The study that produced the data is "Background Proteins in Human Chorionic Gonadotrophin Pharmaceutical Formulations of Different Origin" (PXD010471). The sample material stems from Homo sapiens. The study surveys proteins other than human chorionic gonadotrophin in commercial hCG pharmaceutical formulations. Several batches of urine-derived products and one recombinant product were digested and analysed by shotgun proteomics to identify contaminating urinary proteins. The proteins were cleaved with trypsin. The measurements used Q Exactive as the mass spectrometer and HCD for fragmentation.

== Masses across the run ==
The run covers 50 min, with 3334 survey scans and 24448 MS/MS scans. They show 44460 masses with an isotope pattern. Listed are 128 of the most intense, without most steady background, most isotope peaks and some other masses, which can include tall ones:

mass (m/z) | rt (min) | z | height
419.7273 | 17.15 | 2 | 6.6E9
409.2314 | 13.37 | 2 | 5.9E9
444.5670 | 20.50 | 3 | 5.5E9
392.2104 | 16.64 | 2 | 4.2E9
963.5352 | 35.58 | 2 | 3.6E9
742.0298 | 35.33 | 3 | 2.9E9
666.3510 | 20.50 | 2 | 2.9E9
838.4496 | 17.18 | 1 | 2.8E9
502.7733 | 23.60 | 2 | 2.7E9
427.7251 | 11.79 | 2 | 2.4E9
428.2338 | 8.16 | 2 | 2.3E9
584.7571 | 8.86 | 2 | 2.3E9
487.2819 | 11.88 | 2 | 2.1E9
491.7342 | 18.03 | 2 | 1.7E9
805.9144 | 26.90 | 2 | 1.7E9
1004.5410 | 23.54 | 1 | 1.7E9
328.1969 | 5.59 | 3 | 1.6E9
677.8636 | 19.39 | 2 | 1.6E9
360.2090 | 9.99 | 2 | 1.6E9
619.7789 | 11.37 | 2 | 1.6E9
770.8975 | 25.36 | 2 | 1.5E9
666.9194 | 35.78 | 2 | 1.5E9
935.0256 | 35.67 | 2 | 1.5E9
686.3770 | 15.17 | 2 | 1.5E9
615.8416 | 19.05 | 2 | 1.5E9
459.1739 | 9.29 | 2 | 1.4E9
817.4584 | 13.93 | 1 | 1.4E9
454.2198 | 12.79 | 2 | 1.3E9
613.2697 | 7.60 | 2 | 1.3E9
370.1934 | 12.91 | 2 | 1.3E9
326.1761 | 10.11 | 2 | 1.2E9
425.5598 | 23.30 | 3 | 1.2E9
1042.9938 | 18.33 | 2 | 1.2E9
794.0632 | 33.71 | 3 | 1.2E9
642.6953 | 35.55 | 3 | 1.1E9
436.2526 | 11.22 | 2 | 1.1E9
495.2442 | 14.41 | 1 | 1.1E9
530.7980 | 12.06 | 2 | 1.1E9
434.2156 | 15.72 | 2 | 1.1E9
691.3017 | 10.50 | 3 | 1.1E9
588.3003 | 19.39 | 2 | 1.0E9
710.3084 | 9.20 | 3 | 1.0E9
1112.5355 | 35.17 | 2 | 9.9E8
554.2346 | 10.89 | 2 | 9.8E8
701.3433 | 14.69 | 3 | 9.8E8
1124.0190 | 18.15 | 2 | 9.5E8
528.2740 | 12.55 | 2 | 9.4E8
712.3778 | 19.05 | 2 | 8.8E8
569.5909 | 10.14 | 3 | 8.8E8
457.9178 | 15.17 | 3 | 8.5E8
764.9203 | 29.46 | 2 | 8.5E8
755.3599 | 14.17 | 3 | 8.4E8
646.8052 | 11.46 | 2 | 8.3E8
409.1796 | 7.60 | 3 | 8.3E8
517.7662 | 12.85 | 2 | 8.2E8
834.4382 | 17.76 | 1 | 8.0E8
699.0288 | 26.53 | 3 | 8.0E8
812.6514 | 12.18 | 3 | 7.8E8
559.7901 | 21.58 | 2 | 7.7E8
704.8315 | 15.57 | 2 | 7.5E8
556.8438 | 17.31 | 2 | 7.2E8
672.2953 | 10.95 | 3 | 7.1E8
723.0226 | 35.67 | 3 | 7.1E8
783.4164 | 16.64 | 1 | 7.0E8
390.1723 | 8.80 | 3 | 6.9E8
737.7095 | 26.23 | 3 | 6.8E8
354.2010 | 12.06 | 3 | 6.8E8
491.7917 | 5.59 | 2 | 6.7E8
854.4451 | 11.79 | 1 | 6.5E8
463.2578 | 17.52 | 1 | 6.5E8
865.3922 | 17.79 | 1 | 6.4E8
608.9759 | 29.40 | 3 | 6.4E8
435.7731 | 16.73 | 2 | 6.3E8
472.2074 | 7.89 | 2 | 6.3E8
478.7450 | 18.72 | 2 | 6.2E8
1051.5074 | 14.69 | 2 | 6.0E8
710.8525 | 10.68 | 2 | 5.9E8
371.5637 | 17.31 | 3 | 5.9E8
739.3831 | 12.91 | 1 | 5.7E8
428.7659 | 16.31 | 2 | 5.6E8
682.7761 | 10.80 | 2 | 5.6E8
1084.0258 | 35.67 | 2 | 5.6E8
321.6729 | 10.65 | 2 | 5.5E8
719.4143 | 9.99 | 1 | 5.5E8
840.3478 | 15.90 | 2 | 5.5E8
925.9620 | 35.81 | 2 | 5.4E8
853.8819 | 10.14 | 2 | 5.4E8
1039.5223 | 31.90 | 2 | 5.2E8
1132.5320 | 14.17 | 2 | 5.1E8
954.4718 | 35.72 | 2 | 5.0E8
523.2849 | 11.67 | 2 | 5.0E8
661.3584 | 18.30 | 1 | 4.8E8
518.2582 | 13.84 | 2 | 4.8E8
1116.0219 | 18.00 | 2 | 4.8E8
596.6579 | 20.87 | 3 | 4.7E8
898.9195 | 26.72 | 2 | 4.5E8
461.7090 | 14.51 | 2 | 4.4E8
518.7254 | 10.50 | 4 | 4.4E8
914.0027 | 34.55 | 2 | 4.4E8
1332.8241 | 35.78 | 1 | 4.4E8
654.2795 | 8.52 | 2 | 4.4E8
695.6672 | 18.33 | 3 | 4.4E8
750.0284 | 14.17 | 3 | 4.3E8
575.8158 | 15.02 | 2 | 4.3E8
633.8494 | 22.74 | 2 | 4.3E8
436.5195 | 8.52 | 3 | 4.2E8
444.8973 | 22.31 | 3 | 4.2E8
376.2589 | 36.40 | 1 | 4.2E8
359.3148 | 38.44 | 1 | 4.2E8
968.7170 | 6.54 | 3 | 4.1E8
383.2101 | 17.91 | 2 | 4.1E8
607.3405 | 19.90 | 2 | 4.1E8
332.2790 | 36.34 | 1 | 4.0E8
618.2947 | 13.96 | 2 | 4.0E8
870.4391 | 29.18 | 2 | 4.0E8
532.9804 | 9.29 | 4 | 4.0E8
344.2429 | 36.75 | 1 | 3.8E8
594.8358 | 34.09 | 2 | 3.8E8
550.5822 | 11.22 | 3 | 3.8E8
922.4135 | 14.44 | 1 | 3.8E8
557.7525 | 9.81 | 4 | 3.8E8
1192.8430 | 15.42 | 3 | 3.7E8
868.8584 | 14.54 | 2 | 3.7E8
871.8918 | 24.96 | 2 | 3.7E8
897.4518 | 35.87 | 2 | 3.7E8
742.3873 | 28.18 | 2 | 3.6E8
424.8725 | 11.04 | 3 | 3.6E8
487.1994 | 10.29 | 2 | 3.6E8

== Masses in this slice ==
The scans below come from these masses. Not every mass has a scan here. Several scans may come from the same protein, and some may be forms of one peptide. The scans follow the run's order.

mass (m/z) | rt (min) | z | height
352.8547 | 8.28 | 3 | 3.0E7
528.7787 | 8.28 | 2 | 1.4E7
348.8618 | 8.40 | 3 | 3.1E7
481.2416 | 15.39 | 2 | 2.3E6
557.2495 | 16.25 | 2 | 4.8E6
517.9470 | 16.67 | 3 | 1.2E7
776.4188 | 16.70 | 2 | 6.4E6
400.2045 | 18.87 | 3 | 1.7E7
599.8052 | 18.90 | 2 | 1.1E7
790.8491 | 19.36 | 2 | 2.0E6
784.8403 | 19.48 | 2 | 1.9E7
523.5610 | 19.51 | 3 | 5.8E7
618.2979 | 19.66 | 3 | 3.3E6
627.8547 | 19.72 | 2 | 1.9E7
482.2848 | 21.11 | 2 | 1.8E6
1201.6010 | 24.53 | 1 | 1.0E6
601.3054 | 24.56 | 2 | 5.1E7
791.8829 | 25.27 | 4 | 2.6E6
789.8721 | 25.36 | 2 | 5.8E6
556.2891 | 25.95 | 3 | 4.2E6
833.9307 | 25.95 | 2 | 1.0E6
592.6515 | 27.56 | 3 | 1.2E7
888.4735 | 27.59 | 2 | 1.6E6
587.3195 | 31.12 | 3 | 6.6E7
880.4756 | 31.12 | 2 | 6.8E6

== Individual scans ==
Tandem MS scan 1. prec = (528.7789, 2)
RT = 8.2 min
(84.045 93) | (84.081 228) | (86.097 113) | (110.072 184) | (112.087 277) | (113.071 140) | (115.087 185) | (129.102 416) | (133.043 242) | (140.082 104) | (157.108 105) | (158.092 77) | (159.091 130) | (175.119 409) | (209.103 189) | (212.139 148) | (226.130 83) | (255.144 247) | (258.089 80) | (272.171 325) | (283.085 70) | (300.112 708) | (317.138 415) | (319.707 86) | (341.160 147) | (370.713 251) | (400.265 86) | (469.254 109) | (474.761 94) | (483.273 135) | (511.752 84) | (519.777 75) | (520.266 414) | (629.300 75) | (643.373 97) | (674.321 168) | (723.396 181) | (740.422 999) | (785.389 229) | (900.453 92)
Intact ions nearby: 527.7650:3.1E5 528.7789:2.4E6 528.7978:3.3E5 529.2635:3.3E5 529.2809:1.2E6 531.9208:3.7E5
Fragment annotation: 175.119 [y(1) +R] | 272.171 [y(2) +P] | 400.265 [y(3) +K] | 643.373 [y(5) +GW] | 740.422 [y(6) +P] | 370.713 [y(6)++] | 317.138 [b(2) +C(+57.02)R] | 785.389 [b(6)] | 157.108 [y(1)-H2O] | 158.092 [y(1)-NH3] | 255.144 [y(2)-NH3] | 723.396 [y(6)-NH3] | 300.112 [b(2)-NH3] | 133.043 [a(1)] | 519.777 [parent-H2O++] | 520.266 [parent-NH3++] | 341.160 [internal-PGW] | 469.254 [internal-PGWK] | 84.081 [immonium K-NH3] | 112.087 [immonium R-NH3] | 159.091 [immonium W]
Sequences that fit:
1) C(+57.02)RPGWKPR: almost certain, 98%

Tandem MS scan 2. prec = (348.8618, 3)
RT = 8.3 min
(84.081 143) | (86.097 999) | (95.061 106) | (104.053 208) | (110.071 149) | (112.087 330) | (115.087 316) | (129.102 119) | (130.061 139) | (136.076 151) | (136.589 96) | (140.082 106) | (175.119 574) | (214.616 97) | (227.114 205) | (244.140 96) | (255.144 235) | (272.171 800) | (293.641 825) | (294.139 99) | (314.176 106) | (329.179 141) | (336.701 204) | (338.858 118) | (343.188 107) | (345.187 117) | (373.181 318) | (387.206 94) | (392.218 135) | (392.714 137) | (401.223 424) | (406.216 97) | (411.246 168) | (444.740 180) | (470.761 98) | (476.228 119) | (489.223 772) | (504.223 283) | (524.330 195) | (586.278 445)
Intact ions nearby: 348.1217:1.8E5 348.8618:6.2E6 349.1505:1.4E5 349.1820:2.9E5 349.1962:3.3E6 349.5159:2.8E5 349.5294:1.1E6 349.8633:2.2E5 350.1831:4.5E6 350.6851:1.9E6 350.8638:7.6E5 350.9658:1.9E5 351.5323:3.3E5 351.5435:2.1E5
Fragment annotation: none made
Sequences that fit: no peptide assigned

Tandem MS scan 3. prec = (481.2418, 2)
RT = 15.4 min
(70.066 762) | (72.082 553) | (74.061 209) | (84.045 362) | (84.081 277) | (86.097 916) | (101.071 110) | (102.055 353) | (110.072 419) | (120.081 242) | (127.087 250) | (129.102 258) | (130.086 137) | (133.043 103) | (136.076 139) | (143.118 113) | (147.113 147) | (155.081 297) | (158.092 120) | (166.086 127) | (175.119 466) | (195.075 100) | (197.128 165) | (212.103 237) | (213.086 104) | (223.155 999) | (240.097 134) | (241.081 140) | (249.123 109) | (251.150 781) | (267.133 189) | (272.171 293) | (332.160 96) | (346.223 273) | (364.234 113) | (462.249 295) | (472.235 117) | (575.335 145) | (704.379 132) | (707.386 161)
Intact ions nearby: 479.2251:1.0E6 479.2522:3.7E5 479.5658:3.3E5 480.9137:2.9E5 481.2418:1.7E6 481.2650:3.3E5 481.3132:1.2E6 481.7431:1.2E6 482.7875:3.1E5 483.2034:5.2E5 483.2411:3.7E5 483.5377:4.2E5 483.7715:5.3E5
Fragment annotation: 175.119 [y(1) +R] | 462.249 [y(4) +CLA] | 575.335 [y(5) +L] | 704.379 [y(6) +E] | 158.092 [y(1)-NH3] | 240.097 [b(2)-H2O] | 241.081 [b(2)-NH3] | 101.071 [a(1)] | 472.235 [parent-H2O++] | 84.045 [immonium E-H2O] | 86.097 [immonium L/I] | 102.055 [immonium E]
Sequences that fit:
1) QEELCLAR: almost certain, 99%

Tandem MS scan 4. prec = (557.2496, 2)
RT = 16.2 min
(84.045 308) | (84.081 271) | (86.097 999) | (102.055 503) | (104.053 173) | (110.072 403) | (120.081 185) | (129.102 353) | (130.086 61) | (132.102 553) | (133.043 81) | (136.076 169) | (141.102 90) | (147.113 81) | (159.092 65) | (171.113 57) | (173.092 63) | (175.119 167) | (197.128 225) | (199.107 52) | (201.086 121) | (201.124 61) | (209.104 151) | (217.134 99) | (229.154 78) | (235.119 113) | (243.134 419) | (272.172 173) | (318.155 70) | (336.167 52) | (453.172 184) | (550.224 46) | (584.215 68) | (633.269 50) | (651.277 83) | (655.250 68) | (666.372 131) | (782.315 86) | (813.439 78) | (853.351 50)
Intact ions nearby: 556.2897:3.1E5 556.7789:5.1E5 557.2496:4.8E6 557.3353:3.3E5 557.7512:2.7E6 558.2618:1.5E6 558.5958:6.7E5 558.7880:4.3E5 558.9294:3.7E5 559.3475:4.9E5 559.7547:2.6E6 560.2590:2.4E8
Fragment annotation: 132.102 [y(1) +L] | 199.107 [b(2) +TP] | 336.167 [b(3) +H] | 651.277 [b(6) +AED] | 782.315 [b(7) +M] | 853.351 [b(8) +A] | 243.134 [y(2)-H2O] | 318.155 [b(3)-H2O] | 633.269 [b(6)-H2O] | 171.113 [a(2)] | 173.092 [internal-AE-CO] | 201.086 [internal-AE] | 209.104 [internal-HA] | 235.119 [internal-PH] | 453.172 [internal-HAED] | 550.224 [internal-PHAED] | 84.045 [immonium E-H2O] | 86.097 [immonium L/I] | 102.055 [immonium E] | 104.053 [immonium M] | 110.072 [immonium H]
Sequences that fit:
1) TPHAEDMAEL: almost certain, 99%

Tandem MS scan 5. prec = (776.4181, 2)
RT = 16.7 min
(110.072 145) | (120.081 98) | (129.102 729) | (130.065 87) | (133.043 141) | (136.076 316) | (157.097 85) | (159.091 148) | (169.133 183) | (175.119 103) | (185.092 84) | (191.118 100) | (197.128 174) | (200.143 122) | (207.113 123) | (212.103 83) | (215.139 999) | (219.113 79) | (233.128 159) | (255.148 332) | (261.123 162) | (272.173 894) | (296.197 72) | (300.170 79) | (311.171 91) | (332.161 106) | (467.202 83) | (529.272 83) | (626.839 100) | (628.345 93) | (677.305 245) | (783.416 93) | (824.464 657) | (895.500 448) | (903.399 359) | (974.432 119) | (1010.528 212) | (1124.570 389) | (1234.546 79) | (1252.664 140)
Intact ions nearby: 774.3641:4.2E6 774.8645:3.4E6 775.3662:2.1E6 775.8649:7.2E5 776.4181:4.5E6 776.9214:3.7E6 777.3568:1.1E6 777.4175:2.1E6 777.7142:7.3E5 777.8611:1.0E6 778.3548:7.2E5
Fragment annotation: 175.119 [y(1) +R] | 272.173 [y(2) +P] | 529.272 [y(4) +QE] | 628.345 [y(5) +V] | 824.464 [y(7) +PV] | 895.500 [y(8) +A] | 1010.528 [y(9) +D] | 1124.570 [y(10) +N] | 1252.664 [y(11) +K] | 626.839 [y(11)++] | 300.170 [b(2) +WL] | 255.148 [y(2)-NH3] | 169.133 [internal-PV-CO] | 197.128 [internal-PV] | 296.197 [internal-PVV] | 159.091 [immonium W]
Sequences that fit:
1) WLKNDAPVVQEPR: almost certain, 99%

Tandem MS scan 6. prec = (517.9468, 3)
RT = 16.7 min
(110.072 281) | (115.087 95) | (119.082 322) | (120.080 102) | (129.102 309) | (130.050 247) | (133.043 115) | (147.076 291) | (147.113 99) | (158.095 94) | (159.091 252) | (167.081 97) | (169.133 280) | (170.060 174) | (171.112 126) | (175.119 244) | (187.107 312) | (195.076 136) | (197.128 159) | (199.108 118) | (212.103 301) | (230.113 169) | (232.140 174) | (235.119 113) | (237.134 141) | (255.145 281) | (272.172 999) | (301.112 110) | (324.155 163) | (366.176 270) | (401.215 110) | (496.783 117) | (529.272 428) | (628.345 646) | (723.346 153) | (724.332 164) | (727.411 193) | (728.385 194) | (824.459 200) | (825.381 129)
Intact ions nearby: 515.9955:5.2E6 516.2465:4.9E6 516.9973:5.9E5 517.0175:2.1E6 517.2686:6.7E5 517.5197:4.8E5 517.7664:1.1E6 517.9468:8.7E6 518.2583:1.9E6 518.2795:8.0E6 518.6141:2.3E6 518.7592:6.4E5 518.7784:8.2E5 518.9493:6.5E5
Same neutral mass as scan 5, in a different charge state and at about the same time. The peaks in common include scan 5's y(1), y(2), y(4), y(5) and y(7).
Fragment annotation: 175.119 [y(1) +R] | 272.172 [y(2) +P] | 401.215 [y(3) +E] | 529.272 [y(4) +Q] | 628.345 [y(5) +V] | 727.411 [y(6) +V] | 824.459 [y(7) +P] | 158.095 [y(1)-NH3] | 255.145 [y(2)-NH3] | 169.133 [internal-PV-CO] | 197.128 [internal-PV] | 301.112 [internal-NDA] | 159.091 [immonium W]
Sequences that fit:
1) WLKNDAPVVQEPR: almost certain, 99%

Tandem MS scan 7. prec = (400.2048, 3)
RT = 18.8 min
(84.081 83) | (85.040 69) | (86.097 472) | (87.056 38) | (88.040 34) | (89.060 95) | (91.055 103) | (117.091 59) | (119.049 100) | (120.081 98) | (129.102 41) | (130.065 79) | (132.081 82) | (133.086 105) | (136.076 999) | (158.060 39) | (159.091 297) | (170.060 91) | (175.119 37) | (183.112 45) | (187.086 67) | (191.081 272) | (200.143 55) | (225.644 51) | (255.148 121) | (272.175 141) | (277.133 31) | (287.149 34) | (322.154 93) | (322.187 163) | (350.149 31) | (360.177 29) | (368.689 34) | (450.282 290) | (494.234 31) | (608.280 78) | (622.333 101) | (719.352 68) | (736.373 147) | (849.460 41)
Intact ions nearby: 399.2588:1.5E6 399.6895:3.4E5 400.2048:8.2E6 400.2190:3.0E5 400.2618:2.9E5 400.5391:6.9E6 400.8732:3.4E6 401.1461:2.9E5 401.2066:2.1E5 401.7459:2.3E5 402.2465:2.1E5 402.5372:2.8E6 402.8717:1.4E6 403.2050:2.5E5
Fragment annotation: 450.282 [y(3) +FRK] | 225.644 [y(3)++] | 622.333 [y(5) +GD] | 736.373 [y(6) +N] | 368.689 [y(6)++] | 849.460 [y(7) +L] | 350.149 [b(2) +YW] | 129.102 [y(1)-H2O] | 719.352 [y(6)-NH3] | 360.177 [y(6)-NH3++] | 322.154 [a(2)] | 84.081 [immonium K-NH3] | 86.097 [immonium L/I] | 87.056 [immonium N] | 88.040 [immonium D] | 120.081 [immonium F] | 136.076 [immonium Y] | 159.091 [immonium W]
Sequences that fit:
1) YWLNGDFRK: highly likely, 95%

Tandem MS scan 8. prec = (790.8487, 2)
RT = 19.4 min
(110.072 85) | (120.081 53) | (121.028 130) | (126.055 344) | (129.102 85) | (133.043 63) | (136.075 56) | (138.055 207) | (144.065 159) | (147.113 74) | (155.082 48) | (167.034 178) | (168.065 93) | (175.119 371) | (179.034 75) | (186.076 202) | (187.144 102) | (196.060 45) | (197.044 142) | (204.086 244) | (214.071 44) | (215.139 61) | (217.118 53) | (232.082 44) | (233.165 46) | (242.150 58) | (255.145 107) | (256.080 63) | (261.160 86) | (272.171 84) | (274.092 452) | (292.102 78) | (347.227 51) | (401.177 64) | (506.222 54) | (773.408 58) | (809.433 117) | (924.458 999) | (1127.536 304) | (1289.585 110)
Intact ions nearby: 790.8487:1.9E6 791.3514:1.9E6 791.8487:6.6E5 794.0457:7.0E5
Fragment annotation: 175.119 [y(1) +R] | 272.171 [y(2) +P] | 809.433 [y(7)] | 506.222 [b(5)] | 255.145 [y(2)-NH3] | 138.055 [ox HexNAc fragment] | 144.065 [ox HexNAc fragment] | 168.065 [ox HexNAc-2H2O] | 186.076 [ox HexNAc-H2O] | 204.086 [ox HexNAc] | 274.092 [ox NeuAc-H2O] | 292.102 [ox NeuAc] | 924.458 [Y0] | 1127.536 [Y1] | 120.081 [immonium F]
Sequences that fit:
1) DFT(+656.23)AAFPR: highly likely, 90%

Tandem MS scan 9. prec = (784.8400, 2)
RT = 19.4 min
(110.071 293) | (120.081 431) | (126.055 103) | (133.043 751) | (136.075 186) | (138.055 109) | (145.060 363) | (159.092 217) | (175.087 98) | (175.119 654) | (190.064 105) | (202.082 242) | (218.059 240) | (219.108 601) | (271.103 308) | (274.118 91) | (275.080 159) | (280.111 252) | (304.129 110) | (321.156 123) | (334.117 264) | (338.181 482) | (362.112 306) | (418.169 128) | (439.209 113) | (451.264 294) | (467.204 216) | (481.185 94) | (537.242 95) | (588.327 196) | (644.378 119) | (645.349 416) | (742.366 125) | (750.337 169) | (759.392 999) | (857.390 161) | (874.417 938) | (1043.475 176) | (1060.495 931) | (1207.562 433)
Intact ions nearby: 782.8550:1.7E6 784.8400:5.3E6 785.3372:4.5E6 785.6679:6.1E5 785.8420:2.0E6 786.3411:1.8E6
Fragment annotation: 175.119 [y(1) +R] | 338.181 [y(2) +Y] | 451.264 [y(3) +L] | 588.327 [y(4) +H] | 645.349 [y(5) +G] | 759.392 [y(6) +N] | 874.417 [y(7) +D] | 1060.495 [y(8) +W] | 1207.562 [y(9) +F] | 145.060 [b(2) +SG] | 202.082 [b(3) +G] | 362.112 [b(4) +C(+57.02)] | 321.156 [y(2)-NH3] | 742.366 [y(6)-NH3] | 857.390 [y(7)-NH3] | 1043.475 [y(8)-NH3] | 334.117 [a(4)] | 190.064 [internal-GC(+57.02)-CO] | 218.059 [internal-GC(+57.02)] | 275.080 [internal-GGC(+57.02)] | 110.071 [immonium H] | 120.081 [immonium F] | 133.043 [immonium C(cam)] | 136.075 [immonium Y] | 159.092 [immonium W]
Sequences that fit:
1) SGGC(+57.02)FWDNGHLYR: almost certain, 99%

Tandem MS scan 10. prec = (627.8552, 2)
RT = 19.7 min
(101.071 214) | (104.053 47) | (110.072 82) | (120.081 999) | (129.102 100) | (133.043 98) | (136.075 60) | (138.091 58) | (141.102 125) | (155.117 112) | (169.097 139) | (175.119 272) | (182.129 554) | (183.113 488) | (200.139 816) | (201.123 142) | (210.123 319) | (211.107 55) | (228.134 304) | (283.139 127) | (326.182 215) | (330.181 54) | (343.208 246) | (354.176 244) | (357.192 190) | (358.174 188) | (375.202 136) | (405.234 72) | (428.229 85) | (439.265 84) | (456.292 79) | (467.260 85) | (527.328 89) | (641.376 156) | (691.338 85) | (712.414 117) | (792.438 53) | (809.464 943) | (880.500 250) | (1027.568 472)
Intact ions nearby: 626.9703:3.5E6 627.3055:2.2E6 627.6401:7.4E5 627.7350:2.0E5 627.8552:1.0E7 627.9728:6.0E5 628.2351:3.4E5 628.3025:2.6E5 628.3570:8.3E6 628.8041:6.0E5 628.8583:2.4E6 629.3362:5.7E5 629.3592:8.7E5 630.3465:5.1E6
Fragment annotation: 175.119 [y(1) +R] | 343.208 [y(3) +PA] | 456.292 [y(4) +L] | 527.328 [y(5) +A] | 641.376 [y(6) +N] | 712.414 [y(7) +A] | 809.464 [y(8) +P] | 405.234 [y(8)++] | 880.500 [y(9) +A] | 1027.568 [y(10) +F] | 228.134 [b(2) +QV] | 375.202 [b(3) +F] | 326.182 [y(3)-NH3] | 439.265 [y(4)-NH3] | 792.438 [y(8)-NH3] | 210.123 [b(2)-H2O] | 211.107 [b(2)-NH3] | 357.192 [b(3)-H2O] | 358.174 [b(3)-NH3] | 428.229 [b(4)-H2O] | 101.071 [a(1)] | 200.139 [a(2)] | 141.102 [internal-AP-CO] | 169.097 [internal-AP] | 283.139 [internal-PAN] | 354.176 [internal-APAN] | 467.260 [internal-PANAL] | 120.081 [immonium F]
Sequences that fit:
1) QVFAPANALPAR: almost certain, 99%

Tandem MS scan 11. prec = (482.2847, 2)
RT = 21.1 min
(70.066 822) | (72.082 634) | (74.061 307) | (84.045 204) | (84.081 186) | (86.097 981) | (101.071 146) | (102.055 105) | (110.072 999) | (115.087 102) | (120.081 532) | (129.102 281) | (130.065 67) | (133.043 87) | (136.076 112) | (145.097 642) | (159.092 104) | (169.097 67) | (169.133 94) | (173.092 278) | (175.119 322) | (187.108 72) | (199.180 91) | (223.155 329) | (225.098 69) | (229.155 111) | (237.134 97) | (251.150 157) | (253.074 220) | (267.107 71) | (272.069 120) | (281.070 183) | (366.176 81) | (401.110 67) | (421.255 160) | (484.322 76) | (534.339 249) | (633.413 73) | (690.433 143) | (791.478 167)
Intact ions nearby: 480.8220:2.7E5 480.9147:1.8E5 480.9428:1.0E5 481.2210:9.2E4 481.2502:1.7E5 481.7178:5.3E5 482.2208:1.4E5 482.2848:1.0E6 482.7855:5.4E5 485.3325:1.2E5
Fragment annotation: 175.119 [y(1) +R] | 421.255 [y(3) +FV] | 534.339 [y(4) +L] | 633.413 [y(5) +V] | 690.433 [y(6) +G] | 791.478 [y(7) +T] | 173.092 [b(2) +TA] | 74.061 [a(1)] | 145.097 [a(2)] | 72.082 [immonium V] | 86.097 [immonium L/I] | 120.081 [immonium F]
Sequences that fit:
1) TATGVLFVR: almost certain, 99%

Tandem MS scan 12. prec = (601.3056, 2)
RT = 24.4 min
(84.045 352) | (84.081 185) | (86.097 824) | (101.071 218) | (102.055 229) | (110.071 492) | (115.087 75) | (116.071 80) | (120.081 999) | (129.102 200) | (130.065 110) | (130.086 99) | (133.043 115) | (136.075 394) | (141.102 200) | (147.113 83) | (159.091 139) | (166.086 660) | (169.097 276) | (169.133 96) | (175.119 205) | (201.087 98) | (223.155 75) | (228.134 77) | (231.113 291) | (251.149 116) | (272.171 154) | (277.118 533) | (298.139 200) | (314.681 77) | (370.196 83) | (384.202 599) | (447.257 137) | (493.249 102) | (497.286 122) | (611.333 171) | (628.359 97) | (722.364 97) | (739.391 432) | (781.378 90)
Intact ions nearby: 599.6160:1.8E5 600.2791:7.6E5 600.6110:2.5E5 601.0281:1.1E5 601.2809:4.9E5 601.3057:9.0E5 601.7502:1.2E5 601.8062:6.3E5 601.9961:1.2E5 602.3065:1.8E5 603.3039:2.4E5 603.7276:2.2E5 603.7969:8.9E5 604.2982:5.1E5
Fragment annotation: 166.086 [y(1) +F] | 384.202 [b(3) +VFH] | 497.286 [b(4) +I] | 611.333 [b(5) +N] | 739.391 [b(6) +Q] | 370.196 [b(6)++] | 277.118 [y(2)-H2O] | 722.364 [b(6)-NH3] | 141.102 [internal-PA-CO] | 169.097 [internal-PA] | 201.087 [internal-AE] | 223.155 [internal-HI-CO] | 228.134 [internal-IN] | 251.149 [internal-HI] | 298.139 [internal-PAE] | 493.249 [internal-HINQ] | 84.045 [immonium E-H2O] | 86.097 [immonium L/I] | 101.071 [immonium Q] | 102.055 [immonium E] | 110.071 [immonium H] | 120.081 [immonium F]
Sequences that fit:
1) VFHINQPAEF: almost certain, 99%

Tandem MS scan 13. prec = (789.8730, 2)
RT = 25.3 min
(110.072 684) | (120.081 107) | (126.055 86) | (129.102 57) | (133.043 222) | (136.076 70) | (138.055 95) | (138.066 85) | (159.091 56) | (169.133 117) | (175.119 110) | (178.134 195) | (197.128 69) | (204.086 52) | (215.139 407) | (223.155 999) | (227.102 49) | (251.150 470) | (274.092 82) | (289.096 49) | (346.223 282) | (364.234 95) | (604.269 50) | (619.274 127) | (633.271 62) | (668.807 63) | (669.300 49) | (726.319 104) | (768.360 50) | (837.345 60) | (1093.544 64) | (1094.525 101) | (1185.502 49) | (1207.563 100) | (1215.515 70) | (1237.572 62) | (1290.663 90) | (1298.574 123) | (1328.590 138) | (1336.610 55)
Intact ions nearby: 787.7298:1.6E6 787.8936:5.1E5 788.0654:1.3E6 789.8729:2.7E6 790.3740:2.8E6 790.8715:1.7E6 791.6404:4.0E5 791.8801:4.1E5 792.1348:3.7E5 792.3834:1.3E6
Fragment annotation: none made
Sequences that fit: no reliable match

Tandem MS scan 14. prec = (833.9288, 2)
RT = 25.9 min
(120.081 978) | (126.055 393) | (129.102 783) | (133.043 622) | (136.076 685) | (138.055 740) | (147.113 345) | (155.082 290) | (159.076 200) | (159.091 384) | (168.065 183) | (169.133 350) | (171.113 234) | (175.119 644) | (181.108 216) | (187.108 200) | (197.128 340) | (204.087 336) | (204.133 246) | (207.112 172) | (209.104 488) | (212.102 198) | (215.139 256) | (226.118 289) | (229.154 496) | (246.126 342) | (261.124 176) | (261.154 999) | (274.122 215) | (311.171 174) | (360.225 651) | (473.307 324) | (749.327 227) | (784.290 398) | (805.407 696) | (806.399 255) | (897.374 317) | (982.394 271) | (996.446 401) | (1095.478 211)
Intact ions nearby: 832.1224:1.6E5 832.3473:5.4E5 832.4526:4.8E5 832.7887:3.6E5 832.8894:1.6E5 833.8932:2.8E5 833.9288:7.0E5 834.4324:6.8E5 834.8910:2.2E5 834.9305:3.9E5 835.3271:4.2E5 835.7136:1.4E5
Fragment annotation: 147.113 [y(1) +K] | 204.133 [y(2) +G] | 261.154 [y(3) +G] | 360.225 [y(4) +V] | 473.307 [y(5) +I] | 982.394 [b(9)] | 1095.478 [b(10) +L] | 129.102 [y(1)-H2O] | 187.108 [y(2)-NH3] | 171.113 [a(2)]
Sequences that fit:
1) TPHAEDMAELVIVGGK: highly likely, 90%

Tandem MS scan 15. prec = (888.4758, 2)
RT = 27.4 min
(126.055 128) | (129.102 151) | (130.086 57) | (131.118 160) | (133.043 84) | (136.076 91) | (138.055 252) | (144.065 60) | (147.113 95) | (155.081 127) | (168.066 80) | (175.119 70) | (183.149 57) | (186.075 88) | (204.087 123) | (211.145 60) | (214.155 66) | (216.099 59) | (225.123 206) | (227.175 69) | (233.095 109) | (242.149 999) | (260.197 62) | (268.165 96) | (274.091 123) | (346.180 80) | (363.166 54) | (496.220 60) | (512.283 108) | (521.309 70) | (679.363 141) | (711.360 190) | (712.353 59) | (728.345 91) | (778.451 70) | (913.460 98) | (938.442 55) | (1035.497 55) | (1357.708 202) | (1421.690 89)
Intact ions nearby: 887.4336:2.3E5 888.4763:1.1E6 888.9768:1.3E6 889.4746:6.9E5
Fragment annotation: 147.113 [y(1) +K] | 260.197 [y(2) +L] | 521.309 [y(4) +FN] | 778.451 [y(6) +EK] | 711.360 [y(12)++] | 242.149 [b(2) +IQ] | 129.102 [y(1)-H2O] | 130.086 [y(1)-NH3] | 1357.708 [y(12)-CH4SO] | 679.363 [y(12)-CH4SO++] | 225.123 [b(2)-NH3] | 214.155 [a(2)] | 268.165 [internal-IPG]
Sequences that fit:
1) IQIPGIM(+15.99)NDEKFNLK: highly likely, 85%

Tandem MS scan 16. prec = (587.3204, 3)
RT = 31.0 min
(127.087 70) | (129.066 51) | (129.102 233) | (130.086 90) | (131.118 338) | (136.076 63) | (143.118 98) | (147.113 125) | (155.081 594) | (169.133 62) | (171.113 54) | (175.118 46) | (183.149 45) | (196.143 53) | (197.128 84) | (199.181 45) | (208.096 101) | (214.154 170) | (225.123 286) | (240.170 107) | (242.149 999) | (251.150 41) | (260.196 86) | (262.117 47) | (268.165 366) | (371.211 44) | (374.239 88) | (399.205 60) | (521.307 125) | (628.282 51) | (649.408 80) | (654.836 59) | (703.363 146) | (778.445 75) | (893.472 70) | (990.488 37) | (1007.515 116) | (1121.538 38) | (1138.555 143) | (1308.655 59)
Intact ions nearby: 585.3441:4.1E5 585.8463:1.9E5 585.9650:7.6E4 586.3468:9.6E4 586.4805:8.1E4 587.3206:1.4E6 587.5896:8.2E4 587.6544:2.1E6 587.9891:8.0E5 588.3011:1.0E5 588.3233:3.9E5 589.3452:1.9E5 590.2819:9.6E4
Compared with scan 15, this peptide measures about 16.00 Da lighter. Recurring here: scan 15's b(2), y(1), y(2), y(4) and y(6). Shifted by that mass, divided by the ion's charge: scan 15's y(12)++ to 703.363.
Fragment annotation: 147.113 [y(1) +K] | 260.196 [y(2) +L] | 374.239 [y(3) +N] | 521.307 [y(4) +F] | 649.408 [y(5) +K] | 778.445 [y(6) +E] | 893.472 [y(7) +D] | 1007.515 [y(8) +N] | 1138.555 [y(9) +M] | 1308.655 [y(11) +GI] | 654.836 [y(11)++] | 703.363 [y(12)++ +P] | 242.149 [b(2) +IQ] | 129.102 [y(1)-H2O] | 130.086 [y(1)-NH3] | 990.488 [y(8)-NH3] | 1121.538 [y(9)-NH3] | 225.123 [b(2)-NH3] | 214.154 [a(2)] | 127.087 [internal-PG-CO] | 143.118 [internal-GI-CO] | 155.081 [internal-PG] | 171.113 [internal-GI] | 262.117 [internal-FN] | 268.165 [internal-IPG] | 399.205 [internal-PGIM]
Sequences that fit:
1) IQIPGIMNDEKFNLK: almost certain, 99%

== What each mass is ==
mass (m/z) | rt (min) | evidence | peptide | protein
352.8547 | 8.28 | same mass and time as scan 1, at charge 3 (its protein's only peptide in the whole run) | C(+57.02)RPGWKPR | ADGRE2 (or a close relative) (rests on one peptide)
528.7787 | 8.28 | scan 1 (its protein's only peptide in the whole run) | C(+57.02)RPGWKPR | ADGRE2 (or a close relative) (rests on one peptide)
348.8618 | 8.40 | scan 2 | no label | -
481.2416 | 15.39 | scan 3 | QEELCLAR | RBP4
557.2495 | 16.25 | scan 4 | TPHAEDMAEL | CDH13
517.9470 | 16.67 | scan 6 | WLKNDAPVVQEPR | ROR2
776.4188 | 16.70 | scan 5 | WLKNDAPVVQEPR | ROR2
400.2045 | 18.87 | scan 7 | YWLNGDFRK | HAVCR2
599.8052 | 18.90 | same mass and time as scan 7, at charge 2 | YWLNGDFRK | HAVCR2
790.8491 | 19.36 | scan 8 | DFT(+656.23)AAFPR | HAVCR2
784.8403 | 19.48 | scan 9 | SGGC(+57.02)FWDNGHLYR | PIK3IP1
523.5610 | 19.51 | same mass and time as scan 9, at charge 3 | SGGC(+57.02)FWDNGHLYR | PIK3IP1
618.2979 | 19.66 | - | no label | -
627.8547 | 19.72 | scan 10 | QVFAPANALPAR | PIK3IP1
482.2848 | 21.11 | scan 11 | TATGVLFVR | ROR2
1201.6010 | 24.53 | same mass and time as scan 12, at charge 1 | VFHINQPAEF | CDH13
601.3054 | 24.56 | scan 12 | VFHINQPAEF | CDH13
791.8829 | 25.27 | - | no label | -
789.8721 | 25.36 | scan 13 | no label | -
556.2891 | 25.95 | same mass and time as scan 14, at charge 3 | TPHAEDMAELVIVGGK | CDH13
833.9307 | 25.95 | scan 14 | TPHAEDMAELVIVGGK | CDH13
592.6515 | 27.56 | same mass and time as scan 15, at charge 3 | IQIPGIM(+15.99)NDEKFNLK | HAVCR2
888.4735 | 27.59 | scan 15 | IQIPGIM(+15.99)NDEKFNLK | HAVCR2
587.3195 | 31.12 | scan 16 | IQIPGIMNDEKFNLK | HAVCR2
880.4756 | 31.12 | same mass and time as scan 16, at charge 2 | IQIPGIMNDEKFNLK | HAVCR2

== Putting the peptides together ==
- Scans 4, 12 and 14: 3 peptides of Cadherin-13 (CDH13, P55290). These scans cover residues 35-44 and 100-115 of its 713 residues.
- Scans 5, 6 and 11: 2 peptides of Tyrosine-protein kinase transmembrane receptor ROR2 (ROR2, Q01974). These scans cover residues 95-107 and 145-153 of its 943 residues.
- Scans 7, 8, 15 and 16: 3 peptides of Hepatitis A virus cellular receptor 2 (HAVCR2, Q8TDQ0). These scans cover residues 82-90, 112-126 and 143-150 of its 301 residues.
- Scans 9 and 10: 2 peptides of Phosphoinositide-3-kinase-interacting protein 1 (PIK3IP1, Q96FE7). These scans cover residues 22-34 and 129-140 of its 263 residues.